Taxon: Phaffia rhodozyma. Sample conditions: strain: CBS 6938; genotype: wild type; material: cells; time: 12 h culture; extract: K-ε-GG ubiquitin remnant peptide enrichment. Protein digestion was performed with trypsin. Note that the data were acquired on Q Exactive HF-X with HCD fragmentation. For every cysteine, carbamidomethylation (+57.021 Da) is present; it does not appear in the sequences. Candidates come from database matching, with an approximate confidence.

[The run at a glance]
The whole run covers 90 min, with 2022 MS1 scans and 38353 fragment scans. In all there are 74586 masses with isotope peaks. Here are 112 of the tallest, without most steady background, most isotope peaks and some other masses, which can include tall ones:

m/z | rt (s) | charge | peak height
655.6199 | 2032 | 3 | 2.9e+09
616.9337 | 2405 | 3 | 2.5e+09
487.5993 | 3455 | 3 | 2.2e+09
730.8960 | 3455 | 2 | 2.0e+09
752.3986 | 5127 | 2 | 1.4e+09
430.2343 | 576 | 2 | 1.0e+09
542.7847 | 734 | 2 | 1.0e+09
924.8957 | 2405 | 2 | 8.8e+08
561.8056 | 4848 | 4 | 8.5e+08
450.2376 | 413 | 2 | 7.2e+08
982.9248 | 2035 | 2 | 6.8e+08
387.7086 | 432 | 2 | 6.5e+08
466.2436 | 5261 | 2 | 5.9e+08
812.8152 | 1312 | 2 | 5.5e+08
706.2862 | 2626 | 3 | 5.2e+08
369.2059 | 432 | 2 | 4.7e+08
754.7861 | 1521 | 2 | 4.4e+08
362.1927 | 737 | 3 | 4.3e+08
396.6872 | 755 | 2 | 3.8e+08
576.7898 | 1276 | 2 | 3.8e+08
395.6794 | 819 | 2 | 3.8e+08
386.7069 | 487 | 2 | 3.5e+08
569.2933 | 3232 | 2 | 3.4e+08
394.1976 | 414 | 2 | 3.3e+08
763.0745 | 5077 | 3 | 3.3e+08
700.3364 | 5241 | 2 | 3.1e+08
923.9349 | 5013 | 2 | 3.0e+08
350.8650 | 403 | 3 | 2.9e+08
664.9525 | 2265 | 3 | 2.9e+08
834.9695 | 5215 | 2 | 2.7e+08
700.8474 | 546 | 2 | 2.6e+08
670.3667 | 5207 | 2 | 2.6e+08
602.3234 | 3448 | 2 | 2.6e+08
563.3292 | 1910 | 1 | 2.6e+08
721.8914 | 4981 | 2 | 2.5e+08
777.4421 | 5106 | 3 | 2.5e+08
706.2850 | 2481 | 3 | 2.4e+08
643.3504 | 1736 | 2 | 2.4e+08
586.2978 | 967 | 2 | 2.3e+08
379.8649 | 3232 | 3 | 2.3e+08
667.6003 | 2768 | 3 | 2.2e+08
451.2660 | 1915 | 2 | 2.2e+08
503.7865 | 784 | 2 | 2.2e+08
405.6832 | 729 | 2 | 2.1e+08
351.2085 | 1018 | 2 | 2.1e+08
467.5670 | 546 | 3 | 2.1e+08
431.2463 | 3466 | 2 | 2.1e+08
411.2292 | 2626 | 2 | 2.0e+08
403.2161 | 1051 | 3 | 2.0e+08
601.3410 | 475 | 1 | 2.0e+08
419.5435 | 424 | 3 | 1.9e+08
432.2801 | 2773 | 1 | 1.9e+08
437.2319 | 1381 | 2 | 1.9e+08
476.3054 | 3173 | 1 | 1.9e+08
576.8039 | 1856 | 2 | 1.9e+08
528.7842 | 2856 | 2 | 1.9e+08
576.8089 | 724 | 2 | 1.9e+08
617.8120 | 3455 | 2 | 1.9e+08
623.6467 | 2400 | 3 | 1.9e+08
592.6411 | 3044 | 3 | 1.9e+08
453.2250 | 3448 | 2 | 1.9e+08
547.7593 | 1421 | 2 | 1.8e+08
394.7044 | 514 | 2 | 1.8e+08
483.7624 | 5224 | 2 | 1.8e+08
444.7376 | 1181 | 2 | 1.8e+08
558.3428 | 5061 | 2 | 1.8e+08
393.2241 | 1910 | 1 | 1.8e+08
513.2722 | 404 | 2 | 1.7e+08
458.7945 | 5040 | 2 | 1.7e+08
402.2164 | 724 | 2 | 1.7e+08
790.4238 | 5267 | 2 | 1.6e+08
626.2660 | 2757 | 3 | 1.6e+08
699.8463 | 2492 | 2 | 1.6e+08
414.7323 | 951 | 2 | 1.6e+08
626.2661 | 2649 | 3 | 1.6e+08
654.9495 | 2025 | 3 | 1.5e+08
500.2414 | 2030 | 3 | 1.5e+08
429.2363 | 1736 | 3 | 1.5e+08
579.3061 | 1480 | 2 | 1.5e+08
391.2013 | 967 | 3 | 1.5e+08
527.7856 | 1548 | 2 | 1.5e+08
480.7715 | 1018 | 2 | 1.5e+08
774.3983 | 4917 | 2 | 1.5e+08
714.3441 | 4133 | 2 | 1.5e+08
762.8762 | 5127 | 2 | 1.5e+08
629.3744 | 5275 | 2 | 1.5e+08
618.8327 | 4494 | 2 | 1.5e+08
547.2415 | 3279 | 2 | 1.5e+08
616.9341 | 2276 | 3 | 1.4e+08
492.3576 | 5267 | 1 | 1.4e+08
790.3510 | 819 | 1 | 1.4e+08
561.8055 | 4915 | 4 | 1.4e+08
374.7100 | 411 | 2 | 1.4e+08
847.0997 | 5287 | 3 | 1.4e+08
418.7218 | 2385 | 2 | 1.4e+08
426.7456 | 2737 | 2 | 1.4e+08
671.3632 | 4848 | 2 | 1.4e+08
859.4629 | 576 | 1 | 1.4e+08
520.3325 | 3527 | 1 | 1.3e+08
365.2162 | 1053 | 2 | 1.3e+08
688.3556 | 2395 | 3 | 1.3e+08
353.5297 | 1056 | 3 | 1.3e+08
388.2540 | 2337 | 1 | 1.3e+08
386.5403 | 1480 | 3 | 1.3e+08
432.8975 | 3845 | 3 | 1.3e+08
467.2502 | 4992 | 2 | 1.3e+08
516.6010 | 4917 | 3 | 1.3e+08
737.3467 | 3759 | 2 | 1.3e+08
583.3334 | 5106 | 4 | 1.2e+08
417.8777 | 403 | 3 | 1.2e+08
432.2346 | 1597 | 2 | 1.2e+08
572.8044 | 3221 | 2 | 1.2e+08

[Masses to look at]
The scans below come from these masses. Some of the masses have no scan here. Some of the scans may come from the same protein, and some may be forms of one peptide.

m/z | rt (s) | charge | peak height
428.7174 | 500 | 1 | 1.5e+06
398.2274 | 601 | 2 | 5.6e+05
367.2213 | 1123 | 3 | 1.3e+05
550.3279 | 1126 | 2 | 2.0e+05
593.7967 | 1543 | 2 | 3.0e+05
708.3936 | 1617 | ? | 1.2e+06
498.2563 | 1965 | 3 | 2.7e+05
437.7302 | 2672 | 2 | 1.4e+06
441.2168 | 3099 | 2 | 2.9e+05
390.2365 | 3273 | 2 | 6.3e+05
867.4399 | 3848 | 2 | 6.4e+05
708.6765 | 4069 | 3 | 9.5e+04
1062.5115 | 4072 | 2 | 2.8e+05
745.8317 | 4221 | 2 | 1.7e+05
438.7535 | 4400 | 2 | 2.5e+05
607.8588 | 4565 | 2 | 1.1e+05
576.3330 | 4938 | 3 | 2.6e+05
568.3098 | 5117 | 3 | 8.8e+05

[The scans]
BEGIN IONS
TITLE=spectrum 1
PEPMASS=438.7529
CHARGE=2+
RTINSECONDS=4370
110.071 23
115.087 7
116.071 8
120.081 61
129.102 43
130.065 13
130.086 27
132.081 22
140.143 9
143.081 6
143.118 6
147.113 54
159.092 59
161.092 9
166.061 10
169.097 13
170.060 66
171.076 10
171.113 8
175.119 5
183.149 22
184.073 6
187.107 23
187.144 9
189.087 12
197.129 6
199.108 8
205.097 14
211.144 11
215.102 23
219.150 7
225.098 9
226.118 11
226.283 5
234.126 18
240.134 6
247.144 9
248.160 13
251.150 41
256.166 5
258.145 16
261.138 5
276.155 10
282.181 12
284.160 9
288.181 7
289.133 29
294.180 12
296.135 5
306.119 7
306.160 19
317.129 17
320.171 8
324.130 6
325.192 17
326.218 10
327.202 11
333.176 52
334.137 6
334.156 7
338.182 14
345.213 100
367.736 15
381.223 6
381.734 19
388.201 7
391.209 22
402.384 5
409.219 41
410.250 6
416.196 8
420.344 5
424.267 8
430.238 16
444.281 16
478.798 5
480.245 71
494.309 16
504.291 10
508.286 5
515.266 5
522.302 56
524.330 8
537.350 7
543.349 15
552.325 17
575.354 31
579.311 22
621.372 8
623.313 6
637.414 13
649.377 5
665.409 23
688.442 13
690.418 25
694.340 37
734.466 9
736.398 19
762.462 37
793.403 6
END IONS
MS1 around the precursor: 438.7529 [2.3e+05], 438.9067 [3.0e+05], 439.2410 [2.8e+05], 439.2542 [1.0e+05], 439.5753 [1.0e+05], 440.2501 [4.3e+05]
Assigned peaks:
| m/z | ion |
|---|---|
| 345.213 | y3 |
| 120.081 | Imm-F |
| 159.092 | Imm-W |
| 147.113 | y1 |
| 129.102 | y1-H2O |
| 130.086 | y1-NH3 |
| 690.418 | y6 |
| 306.160 | a2 |
| 444.281 | y4 |
| 430.238 | precursor-NH3++ |
| 543.349 | y5 |
| 248.160 | y2 |
| 327.202 | y3-H2O |
| 334.156 | b2 |
Likeliest peptide: WFVVPTK
Match confidence: confident, 99%
Protein: WD40 repeat protein (A0A0F7SSH5, Phaffia rhodozyma)

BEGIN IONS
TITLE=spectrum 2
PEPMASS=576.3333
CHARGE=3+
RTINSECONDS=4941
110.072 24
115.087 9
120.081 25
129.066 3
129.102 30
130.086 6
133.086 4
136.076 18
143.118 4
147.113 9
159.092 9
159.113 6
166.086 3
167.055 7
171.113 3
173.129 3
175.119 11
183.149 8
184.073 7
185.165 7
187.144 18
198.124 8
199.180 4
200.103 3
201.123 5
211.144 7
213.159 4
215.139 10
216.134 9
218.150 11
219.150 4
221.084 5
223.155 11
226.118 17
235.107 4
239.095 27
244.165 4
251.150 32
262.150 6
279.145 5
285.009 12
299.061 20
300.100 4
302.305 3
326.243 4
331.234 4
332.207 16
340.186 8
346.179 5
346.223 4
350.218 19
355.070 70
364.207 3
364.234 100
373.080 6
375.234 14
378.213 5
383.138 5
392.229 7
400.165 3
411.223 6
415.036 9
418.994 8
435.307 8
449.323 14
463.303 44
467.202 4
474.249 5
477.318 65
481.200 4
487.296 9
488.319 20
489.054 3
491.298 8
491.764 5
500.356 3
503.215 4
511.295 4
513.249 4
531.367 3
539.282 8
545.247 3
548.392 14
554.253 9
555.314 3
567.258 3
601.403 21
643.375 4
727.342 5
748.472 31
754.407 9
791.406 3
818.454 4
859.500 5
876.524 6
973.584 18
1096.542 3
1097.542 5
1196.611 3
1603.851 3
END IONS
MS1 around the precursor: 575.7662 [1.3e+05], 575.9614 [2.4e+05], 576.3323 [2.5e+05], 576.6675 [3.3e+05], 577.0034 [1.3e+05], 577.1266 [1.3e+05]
Assigned peaks:
| m/z | ion |
|---|---|
| 748.472 | y6 |
| 120.081 | Imm-F |
| 601.403 | y5 |
| 488.319 | y4 |
| 973.584 | y8 |
| 375.234 | y3 |
| 175.119 | y1 |
| 487.296 | y8++ |
| 216.134 | b2 |
| 754.407 | b7 |
| 198.124 | b2-H2O |
| 876.524 | y7 |
| 262.150 | y2 |
| 859.500 | y7-NH3 |
| 555.314 | b5 |
Likeliest peptide: SKPIEAQPQFLLLSR
Match confidence: confident, 99%
Protein: Uncharacterized conserved protein (A0A0F7SRT5, Phaffia rhodozyma)

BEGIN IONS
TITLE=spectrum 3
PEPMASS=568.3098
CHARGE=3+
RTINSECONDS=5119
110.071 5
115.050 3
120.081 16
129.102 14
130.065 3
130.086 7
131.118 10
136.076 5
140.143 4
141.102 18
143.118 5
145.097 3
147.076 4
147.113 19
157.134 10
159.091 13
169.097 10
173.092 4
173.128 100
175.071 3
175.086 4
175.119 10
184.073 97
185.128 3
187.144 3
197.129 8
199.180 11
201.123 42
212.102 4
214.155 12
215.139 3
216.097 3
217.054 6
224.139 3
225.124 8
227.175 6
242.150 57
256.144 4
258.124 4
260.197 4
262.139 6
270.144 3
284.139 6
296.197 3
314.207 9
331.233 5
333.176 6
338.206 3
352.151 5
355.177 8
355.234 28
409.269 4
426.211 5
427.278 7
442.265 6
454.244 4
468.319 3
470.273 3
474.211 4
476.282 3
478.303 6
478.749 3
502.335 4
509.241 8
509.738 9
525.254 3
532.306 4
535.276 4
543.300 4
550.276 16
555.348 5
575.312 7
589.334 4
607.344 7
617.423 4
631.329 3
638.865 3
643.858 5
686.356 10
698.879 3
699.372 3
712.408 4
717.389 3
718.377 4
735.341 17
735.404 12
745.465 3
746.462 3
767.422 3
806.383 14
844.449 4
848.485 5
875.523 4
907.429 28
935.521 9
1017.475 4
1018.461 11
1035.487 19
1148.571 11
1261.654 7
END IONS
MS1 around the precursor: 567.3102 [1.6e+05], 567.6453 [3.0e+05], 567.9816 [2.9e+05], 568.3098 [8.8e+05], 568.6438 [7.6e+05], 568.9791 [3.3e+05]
Assigned peaks:
| m/z | ion |
|---|---|
| 173.128 | a2 |
| 201.123 | b2 |
| 355.234 | int LLQ |
| 907.429 | y7 |
| 147.113 | y1 |
| 1035.487 | y8 |
| 735.341 | y5 |
| 806.383 | y6 |
| 129.102 | y1-H2O |
| 1018.461 | y8-NH3 |
| 1148.571 | y9 |
| 686.356 | y11-H2O++ |
| 509.738 | y8-NH3++ |
| 314.207 | b3 |
| 509.241 | y8-H2O++ |
| 130.086 | y1-NH3 |
| 1261.654 | y10 |
| 575.312 | y4 |
| 262.139 | y2 |
| 333.176 | y3 |
| 442.265 | b4 |
| 555.348 | b5 |
| 474.211 | int ACK[+114.0429] |
| 1017.475 | y8-H2O |
| 468.319 | int LLQL |
| 296.197 | b3-H2O |
| 631.329 | y10++ |
Likeliest peptide: SLLQLIQTACK[+114.0429]ADK
Match confidence: confident, 99%
Protein: WD40 repeat protein (A0A0F7SSH5, Phaffia rhodozyma)

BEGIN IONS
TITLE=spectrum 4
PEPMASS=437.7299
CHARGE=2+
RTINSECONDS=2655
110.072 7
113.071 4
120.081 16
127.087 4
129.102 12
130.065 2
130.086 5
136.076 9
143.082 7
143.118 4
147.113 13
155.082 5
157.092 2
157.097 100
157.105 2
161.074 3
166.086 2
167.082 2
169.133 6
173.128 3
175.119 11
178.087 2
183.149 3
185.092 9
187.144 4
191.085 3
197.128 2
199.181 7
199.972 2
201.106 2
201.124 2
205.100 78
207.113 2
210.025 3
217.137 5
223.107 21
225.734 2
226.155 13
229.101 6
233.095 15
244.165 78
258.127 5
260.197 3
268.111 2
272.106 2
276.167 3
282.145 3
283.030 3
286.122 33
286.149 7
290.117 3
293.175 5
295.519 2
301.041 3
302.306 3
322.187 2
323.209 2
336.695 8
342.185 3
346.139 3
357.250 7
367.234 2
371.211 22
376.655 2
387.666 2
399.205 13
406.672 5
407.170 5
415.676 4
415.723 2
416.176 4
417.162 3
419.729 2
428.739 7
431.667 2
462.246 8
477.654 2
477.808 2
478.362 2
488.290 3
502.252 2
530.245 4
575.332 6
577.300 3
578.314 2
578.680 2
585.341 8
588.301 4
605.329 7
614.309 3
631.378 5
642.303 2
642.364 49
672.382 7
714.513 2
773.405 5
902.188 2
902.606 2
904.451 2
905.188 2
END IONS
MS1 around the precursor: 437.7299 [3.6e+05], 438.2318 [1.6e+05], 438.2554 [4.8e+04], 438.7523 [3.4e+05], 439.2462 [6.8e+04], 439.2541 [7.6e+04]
Assigned peaks:
| m/z | ion |
|---|---|
| 205.100 | a2 |
| 244.165 | y2 |
| 642.364 | y6 |
| 286.122 | int MGP |
| 233.095 | b2 |
| 226.155 | y2-H2O |
| 399.205 | int GPMI |
| 147.113 | y1 |
| 129.102 | y1-H2O |
| 585.341 | y5 |
| 357.250 | y3 |
| 130.086 | y1-NH3 |
| 773.405 | y7 |
| 293.175 | y5++ |
| 290.117 | b3 |
| 342.185 | int PMI |
| 488.290 | y4 |
| 417.162 | int MGPM |
| 272.106 | b3-H2O |
Likeliest peptide: TMGPMIPK
Match confidence: confident, 99%
Protein: Uncharacterized protein (A0A0F7SGY6, Phaffia rhodozyma)

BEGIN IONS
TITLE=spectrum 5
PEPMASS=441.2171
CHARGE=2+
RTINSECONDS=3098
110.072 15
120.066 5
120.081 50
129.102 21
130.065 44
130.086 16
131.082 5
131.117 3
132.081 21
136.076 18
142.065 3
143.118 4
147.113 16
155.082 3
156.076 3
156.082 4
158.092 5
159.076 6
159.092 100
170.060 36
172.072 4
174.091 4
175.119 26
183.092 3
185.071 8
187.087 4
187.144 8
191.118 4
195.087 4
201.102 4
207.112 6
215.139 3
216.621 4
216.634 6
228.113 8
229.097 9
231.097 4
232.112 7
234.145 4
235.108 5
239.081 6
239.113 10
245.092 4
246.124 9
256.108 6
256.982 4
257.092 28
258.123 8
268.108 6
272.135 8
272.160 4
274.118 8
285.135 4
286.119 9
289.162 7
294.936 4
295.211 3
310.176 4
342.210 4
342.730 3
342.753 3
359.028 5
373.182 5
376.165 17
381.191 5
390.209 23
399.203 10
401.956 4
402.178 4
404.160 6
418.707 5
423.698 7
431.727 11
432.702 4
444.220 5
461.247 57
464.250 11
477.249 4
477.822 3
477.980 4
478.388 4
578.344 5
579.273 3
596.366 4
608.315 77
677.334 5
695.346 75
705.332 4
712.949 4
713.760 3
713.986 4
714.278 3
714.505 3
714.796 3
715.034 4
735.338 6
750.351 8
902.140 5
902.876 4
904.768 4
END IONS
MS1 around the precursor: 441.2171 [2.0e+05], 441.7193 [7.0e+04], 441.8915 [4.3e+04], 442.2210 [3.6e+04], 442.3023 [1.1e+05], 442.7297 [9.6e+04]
Assigned peaks:
| m/z | ion |
|---|---|
| 159.092 | Imm-W |
| 608.315 | y5 |
| 695.346 | y6 |
| 461.247 | y4 |
| 120.081 | Imm-F |
| 175.119 | y1 |
| 390.209 | y3 |
| 246.124 | a2 |
| 274.118 | b2 |
| 272.135 | y2-NH3 |
| 289.162 | y2 |
| 207.112 | int SF-CO |
| 256.108 | b2-H2O |
| 158.092 | y1-NH3 |
| 677.334 | y6-H2O |
| 444.220 | y4-NH3 |
| 373.182 | y3-NH3 |
| 235.108 | int SF |
| 432.702 | precursor-NH3++ |
Likeliest peptide: WSFATNR
Match confidence: confident, 99%
Protein: Uncharacterized protein (A0A0F7SGY6, Phaffia rhodozyma)

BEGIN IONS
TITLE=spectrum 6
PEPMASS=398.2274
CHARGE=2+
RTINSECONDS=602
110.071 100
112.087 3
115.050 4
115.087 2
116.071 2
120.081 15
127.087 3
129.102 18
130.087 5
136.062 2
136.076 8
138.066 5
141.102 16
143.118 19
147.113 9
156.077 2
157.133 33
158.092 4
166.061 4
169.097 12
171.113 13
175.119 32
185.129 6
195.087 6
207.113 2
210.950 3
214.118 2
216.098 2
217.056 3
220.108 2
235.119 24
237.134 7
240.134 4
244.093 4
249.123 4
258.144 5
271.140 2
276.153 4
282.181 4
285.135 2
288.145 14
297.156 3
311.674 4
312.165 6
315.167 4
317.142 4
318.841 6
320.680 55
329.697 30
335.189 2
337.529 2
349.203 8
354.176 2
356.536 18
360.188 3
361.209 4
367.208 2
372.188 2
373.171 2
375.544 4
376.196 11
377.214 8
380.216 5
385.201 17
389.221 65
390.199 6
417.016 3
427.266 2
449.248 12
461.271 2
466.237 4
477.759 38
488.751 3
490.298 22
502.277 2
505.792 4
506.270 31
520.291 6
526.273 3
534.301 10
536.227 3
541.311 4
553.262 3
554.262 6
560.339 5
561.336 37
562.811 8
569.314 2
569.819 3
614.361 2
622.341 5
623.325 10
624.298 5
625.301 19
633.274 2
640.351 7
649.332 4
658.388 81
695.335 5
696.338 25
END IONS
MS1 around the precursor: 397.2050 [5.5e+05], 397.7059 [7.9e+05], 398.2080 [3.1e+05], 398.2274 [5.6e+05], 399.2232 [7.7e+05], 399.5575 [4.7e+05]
Assigned peaks:
| m/z | ion |
|---|---|
| 110.071 | Imm-H |
| 658.388 | y6 |
| 389.221 | precursor-H2O++ |
| 561.336 | y5 |
| 157.133 | int AL-CO |
| 175.119 | y1 |
| 329.697 | y6++ |
| 235.119 | b2 |
| 490.298 | y4 |
| 141.102 | int PA-CO |
| 288.145 | b3-H2O |
| 169.097 | int PA |
| 377.214 | y3 |
| 520.291 | b5 |
| 185.129 | int AL |
| 158.092 | y1-NH3 |
| 282.181 | int PAL |
| 112.087 | Imm-R-NH3 |
| 360.188 | y3-NH3 |
| 502.277 | b5-H2O |
Likeliest peptide: HPALTTR
Match confidence: confident, 99%
Protein: Uncharacterized conserved protein (A0A0F7SRT5, Phaffia rhodozyma)
Probably co-isolated: VAAYNEK, charge 2, m/z 397.71; its peaks: y1 147.113, b2 171.113, y2 276.153, y3 390.199, y4 553.262, y5 624.298, y6 695.335

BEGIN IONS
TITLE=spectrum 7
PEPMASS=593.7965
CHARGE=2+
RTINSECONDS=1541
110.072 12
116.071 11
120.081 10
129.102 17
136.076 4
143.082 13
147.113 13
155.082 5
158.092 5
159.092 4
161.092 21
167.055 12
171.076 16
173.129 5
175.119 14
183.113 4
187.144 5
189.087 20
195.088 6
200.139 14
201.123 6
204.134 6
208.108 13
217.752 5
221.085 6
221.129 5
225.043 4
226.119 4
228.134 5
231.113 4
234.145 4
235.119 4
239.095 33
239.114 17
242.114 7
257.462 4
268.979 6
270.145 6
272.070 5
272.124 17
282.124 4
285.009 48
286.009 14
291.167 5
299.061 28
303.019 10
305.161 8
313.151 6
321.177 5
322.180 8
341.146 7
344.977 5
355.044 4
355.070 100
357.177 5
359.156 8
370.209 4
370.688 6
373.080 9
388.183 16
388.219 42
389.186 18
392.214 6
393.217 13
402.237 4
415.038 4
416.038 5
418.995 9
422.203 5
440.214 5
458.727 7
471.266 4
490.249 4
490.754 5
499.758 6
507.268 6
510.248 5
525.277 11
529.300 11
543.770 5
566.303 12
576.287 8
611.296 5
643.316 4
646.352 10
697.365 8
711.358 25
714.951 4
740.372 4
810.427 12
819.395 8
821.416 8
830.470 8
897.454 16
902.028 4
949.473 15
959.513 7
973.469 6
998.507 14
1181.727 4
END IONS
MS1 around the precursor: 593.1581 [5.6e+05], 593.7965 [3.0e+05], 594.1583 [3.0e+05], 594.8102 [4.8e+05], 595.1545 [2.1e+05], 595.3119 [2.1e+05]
Assigned peaks:
| m/z | ion |
|---|---|
| 388.219 | y4 |
| 711.358 | y6 |
| 161.092 | a2 |
| 189.087 | b2 |
| 129.102 | y1-H2O |
| 272.124 | b3-H2O |
| 897.454 | y8 |
| 171.076 | b2-H2O |
| 998.507 | y9 |
| 147.113 | y1 |
| 810.427 | y7 |
| 110.072 | Imm-H |
| 525.277 | y5 |
| 359.156 | b4-H2O |
| 242.114 | int PSG |
| 499.758 | y9++ |
| 204.134 | y2 |
| 507.268 | y5-H2O |
| 490.754 | y9-H2O++ |
| 291.167 | y3 |
| 510.248 | int SVWH |
| 159.092 | Imm-W |
| 370.209 | y4-H2O |
Likeliest peptide: STTSVWHPSGK
Match confidence: confident, 99%
Protein: WD40 repeat protein (A0A0F7SSH5, Phaffia rhodozyma)

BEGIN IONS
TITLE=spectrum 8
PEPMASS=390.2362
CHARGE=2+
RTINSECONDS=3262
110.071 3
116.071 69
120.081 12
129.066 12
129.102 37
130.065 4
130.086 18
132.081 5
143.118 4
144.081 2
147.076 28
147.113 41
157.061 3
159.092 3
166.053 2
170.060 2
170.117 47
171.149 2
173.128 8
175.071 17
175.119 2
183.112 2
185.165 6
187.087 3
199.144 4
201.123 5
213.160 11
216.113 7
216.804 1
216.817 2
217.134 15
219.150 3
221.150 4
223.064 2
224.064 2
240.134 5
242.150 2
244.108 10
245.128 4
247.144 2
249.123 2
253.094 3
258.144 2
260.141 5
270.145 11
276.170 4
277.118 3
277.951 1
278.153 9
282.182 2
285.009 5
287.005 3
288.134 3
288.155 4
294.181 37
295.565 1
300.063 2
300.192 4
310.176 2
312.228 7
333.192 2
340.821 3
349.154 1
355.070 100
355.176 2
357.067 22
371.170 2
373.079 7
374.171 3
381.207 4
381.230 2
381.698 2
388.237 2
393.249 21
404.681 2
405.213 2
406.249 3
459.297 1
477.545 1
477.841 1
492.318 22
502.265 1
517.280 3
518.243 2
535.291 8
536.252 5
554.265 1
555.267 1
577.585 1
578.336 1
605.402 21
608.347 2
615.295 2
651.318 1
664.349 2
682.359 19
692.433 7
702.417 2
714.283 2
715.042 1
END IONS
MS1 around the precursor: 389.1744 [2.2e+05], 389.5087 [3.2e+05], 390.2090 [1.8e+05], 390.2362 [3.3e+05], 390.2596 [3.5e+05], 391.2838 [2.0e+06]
Assigned peaks:
| m/z | ion |
|---|---|
| 147.113 | y1 |
| 294.181 | y2 |
| 129.102 | y1-H2O |
| 147.076 | a2 |
| 492.318 | y4 |
| 393.249 | y3 |
| 605.402 | y5 |
| 130.086 | y1-NH3 |
| 175.071 | b2 |
| 120.081 | Imm-F |
| 270.145 | b3-H2O |
| 312.228 | int LVV |
| 692.433 | y6 |
| 276.170 | y2-H2O |
| 288.155 | b3 |
| 300.192 | int SLV |
| 157.061 | b2-H2O |
| 381.230 | precursor-H2O++ |
| 282.182 | int SLV-H2O |
| 459.297 | int LVVF |
Likeliest peptide: SSLVVFK
Match confidence: confident, 99%
Protein: Sugar phosphate phosphatase (A0A0F7SVK7, Phaffia rhodozyma)

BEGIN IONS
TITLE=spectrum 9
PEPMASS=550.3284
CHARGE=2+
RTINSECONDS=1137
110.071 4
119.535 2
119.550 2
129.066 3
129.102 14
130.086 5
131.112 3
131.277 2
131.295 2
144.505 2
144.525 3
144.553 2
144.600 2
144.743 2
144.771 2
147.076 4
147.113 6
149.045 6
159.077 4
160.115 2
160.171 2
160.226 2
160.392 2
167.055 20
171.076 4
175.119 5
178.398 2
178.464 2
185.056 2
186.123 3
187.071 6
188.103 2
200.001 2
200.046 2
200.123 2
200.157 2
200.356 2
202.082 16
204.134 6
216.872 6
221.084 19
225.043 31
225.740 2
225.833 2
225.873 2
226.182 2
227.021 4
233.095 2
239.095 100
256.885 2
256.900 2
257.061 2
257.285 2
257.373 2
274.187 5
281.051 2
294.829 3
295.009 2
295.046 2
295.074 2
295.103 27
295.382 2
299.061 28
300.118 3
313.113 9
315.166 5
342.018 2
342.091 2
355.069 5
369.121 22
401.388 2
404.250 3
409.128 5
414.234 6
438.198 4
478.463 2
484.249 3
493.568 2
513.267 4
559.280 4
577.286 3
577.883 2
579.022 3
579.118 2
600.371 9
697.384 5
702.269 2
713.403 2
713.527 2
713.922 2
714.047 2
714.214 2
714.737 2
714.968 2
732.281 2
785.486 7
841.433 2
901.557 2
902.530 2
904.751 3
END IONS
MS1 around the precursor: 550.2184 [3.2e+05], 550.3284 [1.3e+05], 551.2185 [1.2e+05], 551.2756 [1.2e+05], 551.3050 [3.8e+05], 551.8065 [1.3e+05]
Assigned peaks:
| m/z | ion |
|---|---|
| 202.082 | b2 |
| 129.102 | y1-H2O |
| 600.371 | y6 |
| 785.486 | y8 |
| 147.113 | y1 |
| 204.134 | y2 |
| 315.166 | b3 |
| 130.086 | y1-NH3 |
| 404.250 | y4 |
| 186.123 | y2-H2O |
| 185.056 | b2-NH3 |
Likeliest peptide: SNIGKPVTVGK
Match confidence: fairly confident, 90%
Protein: WD40 repeat protein (A0A0F7SSH5, Phaffia rhodozyma)

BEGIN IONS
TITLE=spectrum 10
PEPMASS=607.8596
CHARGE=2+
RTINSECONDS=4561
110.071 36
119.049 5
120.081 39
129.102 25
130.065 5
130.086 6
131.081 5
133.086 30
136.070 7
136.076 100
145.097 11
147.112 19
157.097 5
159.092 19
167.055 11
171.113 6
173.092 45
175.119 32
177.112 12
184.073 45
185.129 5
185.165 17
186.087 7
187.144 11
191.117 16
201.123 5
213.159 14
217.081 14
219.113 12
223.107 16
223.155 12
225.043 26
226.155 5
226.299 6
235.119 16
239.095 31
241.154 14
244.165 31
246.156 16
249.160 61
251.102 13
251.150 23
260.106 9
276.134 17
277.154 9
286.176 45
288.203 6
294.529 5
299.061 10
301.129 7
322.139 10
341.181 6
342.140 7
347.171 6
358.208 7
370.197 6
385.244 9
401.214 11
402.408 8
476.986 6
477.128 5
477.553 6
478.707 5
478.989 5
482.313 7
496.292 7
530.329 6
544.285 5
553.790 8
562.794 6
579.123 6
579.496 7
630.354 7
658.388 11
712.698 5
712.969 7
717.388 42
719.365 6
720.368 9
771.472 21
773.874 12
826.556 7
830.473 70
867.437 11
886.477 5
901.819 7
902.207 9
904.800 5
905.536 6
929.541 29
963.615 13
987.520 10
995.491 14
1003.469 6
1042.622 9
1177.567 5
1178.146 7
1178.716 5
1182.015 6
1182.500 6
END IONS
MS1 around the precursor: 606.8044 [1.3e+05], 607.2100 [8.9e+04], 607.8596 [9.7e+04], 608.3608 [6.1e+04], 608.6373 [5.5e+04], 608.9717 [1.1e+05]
Assigned peaks:
| m/z | ion |
|---|---|
| 830.473 | y7 |
| 173.092 | b2 |
| 286.176 | b3 |
| 717.388 | y6 |
| 175.119 | y1 |
| 929.541 | y8 |
| 145.097 | a2 |
| 1042.622 | y9 |
| 385.244 | b4 |
| 630.354 | y5 |
Likeliest peptide: TALVLSNELVR
Match confidence: confident, 99%
Protein: F-box domain-containing protein (A0A0F7SXC3, Phaffia rhodozyma)

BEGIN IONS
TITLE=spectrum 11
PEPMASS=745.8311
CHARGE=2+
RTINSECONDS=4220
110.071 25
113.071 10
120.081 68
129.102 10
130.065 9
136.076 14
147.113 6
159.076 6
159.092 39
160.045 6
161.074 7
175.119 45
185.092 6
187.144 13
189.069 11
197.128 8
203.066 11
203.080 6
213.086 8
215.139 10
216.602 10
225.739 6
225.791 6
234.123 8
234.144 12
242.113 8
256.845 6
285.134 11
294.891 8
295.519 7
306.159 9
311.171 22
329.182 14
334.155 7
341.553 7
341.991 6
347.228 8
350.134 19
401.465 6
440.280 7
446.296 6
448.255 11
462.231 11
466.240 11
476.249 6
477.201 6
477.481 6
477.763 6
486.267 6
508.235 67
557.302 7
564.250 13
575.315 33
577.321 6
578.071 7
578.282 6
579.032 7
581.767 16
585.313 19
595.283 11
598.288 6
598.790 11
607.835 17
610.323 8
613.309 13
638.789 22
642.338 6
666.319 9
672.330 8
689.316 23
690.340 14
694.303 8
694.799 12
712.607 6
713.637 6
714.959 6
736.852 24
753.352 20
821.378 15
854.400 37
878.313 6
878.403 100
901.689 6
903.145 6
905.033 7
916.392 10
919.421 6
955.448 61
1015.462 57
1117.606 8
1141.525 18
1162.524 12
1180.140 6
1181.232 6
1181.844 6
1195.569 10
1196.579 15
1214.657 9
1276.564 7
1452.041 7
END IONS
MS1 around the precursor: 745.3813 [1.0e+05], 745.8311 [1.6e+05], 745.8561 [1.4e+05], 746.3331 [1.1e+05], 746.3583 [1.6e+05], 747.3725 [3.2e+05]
Assigned peaks:
| m/z | ion |
|---|---|
| 120.081 | Imm-F |
| 955.448 | y8 |
| 175.119 | y1 |
| 159.092 | Imm-W |
| 854.400 | y7 |
| 753.352 | y6 |
| 350.134 | b3 |
| 1141.525 | y9 |
| 136.076 | Imm-Y |
| 203.066 | b2 |
| 595.283 | y4 |
| 466.240 | y3 |
| 666.319 | y5 |
Likeliest peptide: SDFWTTSAEYQR
Match confidence: confident, 99%
Protein: Sugar phosphate phosphatase (A0A0F7SVK7, Phaffia rhodozyma)

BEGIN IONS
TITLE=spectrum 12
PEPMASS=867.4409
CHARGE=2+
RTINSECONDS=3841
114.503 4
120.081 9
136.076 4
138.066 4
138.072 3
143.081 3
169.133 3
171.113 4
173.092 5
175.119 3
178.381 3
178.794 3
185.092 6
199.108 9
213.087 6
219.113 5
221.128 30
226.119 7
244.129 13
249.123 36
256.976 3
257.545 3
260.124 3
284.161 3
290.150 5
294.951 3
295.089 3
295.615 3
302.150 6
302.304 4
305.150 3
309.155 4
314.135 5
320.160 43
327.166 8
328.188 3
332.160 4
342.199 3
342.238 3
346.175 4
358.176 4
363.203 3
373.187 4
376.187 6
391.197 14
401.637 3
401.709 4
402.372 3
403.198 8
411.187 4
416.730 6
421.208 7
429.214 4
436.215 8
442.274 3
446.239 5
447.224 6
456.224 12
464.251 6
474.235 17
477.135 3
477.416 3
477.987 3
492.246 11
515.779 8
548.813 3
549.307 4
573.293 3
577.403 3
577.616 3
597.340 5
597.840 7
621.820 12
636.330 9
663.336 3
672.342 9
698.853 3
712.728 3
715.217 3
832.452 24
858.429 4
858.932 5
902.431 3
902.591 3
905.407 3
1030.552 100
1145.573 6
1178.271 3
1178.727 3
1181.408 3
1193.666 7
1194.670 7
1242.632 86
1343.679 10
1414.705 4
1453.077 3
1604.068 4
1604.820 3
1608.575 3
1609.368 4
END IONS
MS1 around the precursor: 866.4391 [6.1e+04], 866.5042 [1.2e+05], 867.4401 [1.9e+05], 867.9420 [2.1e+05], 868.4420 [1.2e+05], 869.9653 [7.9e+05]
Assigned peaks:
| m/z | ion |
|---|---|
| 1030.552 | y10 |
| 1242.632 | y12 |
| 320.160 | b3 |
| 249.123 | b2 |
| 221.128 | a2 |
| 832.452 | y8 |
| 474.235 | b5-H2O |
| 391.197 | b4 |
| 244.129 | int AAT |
| 621.820 | y12++ |
| 492.246 | b5 |
| 1343.679 | y13 |
| 199.108 | int TP |
| 636.330 | y6 |
| 120.081 | Imm-F |
| 672.342 | y13++ |
| 515.779 | y10++ |
| 436.215 | y4 |
| 226.119 | int AAT-H2O |
| 1145.573 | y11 |
| 464.251 | a5 |
| 213.087 | int PD |
| 302.150 | b3-H2O |
| 185.092 | int PD-CO |
| 416.730 | y8++ |
| 290.150 | int FAA |
| 219.113 | int FA |
| 858.932 | precursor-NH3++ |
| 173.092 | int AT |
| 314.135 | int TPD |
| 332.160 | y3-NH3 |
| 373.187 | b4-H2O |
| 1414.705 | y14 |
| 411.187 | int TPDP |
| 171.113 | int TP-CO |
| 858.429 | precursor-H2O++ |
| 573.293 | y11++ |
| 175.119 | y1 |
| 698.853 | y14-H2O++ |
| 663.336 | y13-H2O++ |
| 143.081 | int AA |
| 363.203 | a4 |
| 902.431 | b9 |
| 284.161 | int PVS |
Likeliest peptide: TFAATPDPTPVSISSSR
Match confidence: confident, 99%
Protein: WD40 repeat protein (A0A0F7SSH5, Phaffia rhodozyma)

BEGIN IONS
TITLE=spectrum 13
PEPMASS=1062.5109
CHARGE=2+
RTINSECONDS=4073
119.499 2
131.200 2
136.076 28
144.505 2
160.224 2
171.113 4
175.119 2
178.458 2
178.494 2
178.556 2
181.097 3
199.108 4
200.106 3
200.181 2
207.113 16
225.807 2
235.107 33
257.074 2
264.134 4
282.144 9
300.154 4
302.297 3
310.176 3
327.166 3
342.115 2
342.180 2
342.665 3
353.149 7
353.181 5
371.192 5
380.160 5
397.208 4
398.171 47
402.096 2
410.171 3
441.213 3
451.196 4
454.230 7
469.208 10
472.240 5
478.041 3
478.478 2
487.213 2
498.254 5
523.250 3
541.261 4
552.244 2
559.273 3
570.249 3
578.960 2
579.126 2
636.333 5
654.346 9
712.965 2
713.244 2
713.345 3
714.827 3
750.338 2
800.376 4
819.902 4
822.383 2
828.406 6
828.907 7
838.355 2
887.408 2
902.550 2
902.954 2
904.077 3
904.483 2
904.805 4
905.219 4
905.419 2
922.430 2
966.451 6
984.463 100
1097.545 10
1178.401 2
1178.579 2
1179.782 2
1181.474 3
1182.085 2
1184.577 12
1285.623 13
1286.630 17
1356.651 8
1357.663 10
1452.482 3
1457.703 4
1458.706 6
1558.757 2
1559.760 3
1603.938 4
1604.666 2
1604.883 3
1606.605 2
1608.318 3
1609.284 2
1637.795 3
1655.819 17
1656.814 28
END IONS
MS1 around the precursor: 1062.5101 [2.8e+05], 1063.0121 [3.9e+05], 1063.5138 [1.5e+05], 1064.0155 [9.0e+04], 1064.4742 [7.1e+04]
Assigned peaks:
| m/z | ion |
|---|---|
| 984.463 | y9 |
| 398.171 | b3 |
| 235.107 | b2 |
| 1656.814 | y16 13C |
| 136.076 | Imm-Y |
| 1655.819 | y16 |
| 1286.630 | y12 13C |
| 207.113 | a2 |
| 1285.623 | y12 |
| 1184.577 | y11 |
| 1097.545 | y10 |
| 1357.663 | y13 13C |
| 469.208 | b4 |
| 282.144 | int PTT-H2O |
| 1356.651 | y13 |
| 828.907 | y16++ 13C |
| 828.406 | y16++ |
| 1458.706 | y14 13C |
| 966.451 | y9-H2O |
| 472.240 | int PTTAT |
| 498.254 | y4 |
| 371.192 | int APTT |
| 380.160 | b3-H2O |
| 800.376 | y7 |
| 199.108 | int PT |
| 1457.703 | y14 |
| 819.902 | y16-NH3++ |
| 451.196 | b4-H2O |
| 171.113 | int PT-CO |
| 300.154 | int PTT |
| 397.208 | y3 |
| 181.097 | int PT-H2O |
| 559.273 | int PTTATS |
| 1637.795 | y16-H2O |
| 441.213 | a4 |
| 1559.760 | y15 13C |
| 310.176 | y2 |
| 713.345 | y6 |
| 887.408 | y8 |
| 750.338 | b7-H2O |
| 1558.757 | y15 |
| 922.430 | b9-H2O |
| 487.213 | int PSSSQ |
Likeliest peptide: SFYAPTTATSIPSSSQTSYK
Match confidence: confident, 99%
Protein: Uncharacterized protein (A0A0F7SGY6, Phaffia rhodozyma)

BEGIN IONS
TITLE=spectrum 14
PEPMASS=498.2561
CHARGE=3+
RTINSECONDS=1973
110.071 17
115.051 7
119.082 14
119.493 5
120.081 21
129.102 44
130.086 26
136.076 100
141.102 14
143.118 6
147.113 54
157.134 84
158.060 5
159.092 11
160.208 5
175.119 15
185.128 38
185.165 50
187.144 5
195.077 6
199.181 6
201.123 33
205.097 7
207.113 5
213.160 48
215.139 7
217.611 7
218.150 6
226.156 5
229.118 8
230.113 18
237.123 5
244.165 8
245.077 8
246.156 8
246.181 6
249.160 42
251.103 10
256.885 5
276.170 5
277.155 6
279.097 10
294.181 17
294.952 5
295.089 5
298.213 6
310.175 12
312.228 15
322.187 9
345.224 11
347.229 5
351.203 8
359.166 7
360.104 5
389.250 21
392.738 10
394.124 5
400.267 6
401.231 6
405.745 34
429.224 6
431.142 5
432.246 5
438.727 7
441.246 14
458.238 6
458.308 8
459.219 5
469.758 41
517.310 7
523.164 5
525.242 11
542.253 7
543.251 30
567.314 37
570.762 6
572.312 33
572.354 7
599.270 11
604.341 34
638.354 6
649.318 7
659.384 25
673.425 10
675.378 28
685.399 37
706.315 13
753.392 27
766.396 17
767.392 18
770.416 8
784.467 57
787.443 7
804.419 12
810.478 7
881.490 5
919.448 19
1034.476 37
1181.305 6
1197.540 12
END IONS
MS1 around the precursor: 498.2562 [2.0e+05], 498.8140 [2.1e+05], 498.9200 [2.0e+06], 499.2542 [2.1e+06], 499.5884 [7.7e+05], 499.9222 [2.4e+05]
Assigned peaks:
| m/z | ion |
|---|---|
| 136.076 | Imm-Y |
| 543.251 | b5 |
| 659.384 | y6 |
| 175.119 | y1 |
| 706.315 | b6 |
| 525.242 | b5-H2O |
| 345.224 | y3 |
| 770.416 | y7-NH3 |
| 246.156 | y2 |
| 458.308 | y4 |
| 787.443 | y7 |
| 359.166 | b3 |
| 572.354 | y5 |
Likeliest peptide: SRDPSYQSNLVAR
Match confidence: confident, 99%
Protein: Quinone oxidoreductase (A0A0F7SX33, Phaffia rhodozyma)
Probably co-isolated: IVVLGDRPK, charge 2, m/z 498.81; its peaks: y1 147.113, b2 213.160, y2 244.165, b3 312.228, y3 400.267, y5 572.312, y6 685.399, y7 784.467

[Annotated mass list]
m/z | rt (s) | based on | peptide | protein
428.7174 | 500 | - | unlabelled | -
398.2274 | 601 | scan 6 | HPALTTR | Uncharacterized conserved protein (A0A0F7SRT5)
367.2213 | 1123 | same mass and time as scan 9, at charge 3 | SNIGKPVTVGK | WD40 repeat protein (A0A0F7SSH5)
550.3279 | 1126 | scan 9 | SNIGKPVTVGK | WD40 repeat protein (A0A0F7SSH5)
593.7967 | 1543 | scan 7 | STTSVWHPSGK | WD40 repeat protein (A0A0F7SSH5)
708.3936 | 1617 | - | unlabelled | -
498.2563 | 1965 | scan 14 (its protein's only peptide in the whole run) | SRDPSYQSNLVAR | Quinone oxidoreductase (A0A0F7SX33) (rests on one peptide)
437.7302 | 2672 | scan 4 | TMGPMIPK | Uncharacterized protein (A0A0F7SGY6)
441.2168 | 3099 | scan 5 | WSFATNR | Uncharacterized protein (A0A0F7SGY6)
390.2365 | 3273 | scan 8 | SSLVVFK | Sugar phosphate phosphatase (A0A0F7SVK7)
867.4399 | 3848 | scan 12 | TFAATPDPTPVSISSSR | WD40 repeat protein (A0A0F7SSH5)
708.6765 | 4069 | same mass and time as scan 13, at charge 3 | SFYAPTTATSIPSSSQTSYK | Uncharacterized protein (A0A0F7SGY6)
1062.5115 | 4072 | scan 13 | SFYAPTTATSIPSSSQTSYK | Uncharacterized protein (A0A0F7SGY6)
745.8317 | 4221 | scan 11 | SDFWTTSAEYQR | Sugar phosphate phosphatase (A0A0F7SVK7)
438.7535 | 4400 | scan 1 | WFVVPTK | WD40 repeat protein (A0A0F7SSH5)
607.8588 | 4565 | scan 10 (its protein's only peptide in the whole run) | TALVLSNELVR | F-box domain-containing protein (A0A0F7SXC3) (rests on one peptide)
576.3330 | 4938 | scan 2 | SKPIEAQPQFLLLSR | Uncharacterized conserved protein (A0A0F7SRT5)
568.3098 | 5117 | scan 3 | SLLQLIQTACK[+114.0429]ADK | WD40 repeat protein (A0A0F7SSH5)

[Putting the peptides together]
- Scans 1, 3, 7, 9 and 12: 5 peptides of WD40 repeat protein (A0A0F7SSH5, Phaffia rhodozyma). These scans cover residues 238-255, 838-851, 961-977 and 1078-1088 of its 1262 residues.
- Scans 2 and 6: 2 peptides of Uncharacterized conserved protein (A0A0F7SRT5, Phaffia rhodozyma). These scans cover residues 49-63 and 68-74 of its 120 residues.
- Scans 4, 5 and 13: 3 peptides of Uncharacterized protein (A0A0F7SGY6, Phaffia rhodozyma). These scans cover residues 113-139 and 182-189 of its 334 residues.
- Scans 8 and 11: 2 peptides of Sugar phosphate phosphatase (A0A0F7SVK7, Phaffia rhodozyma). These scans cover residues 352-363 and 381-387 of its 464 residues.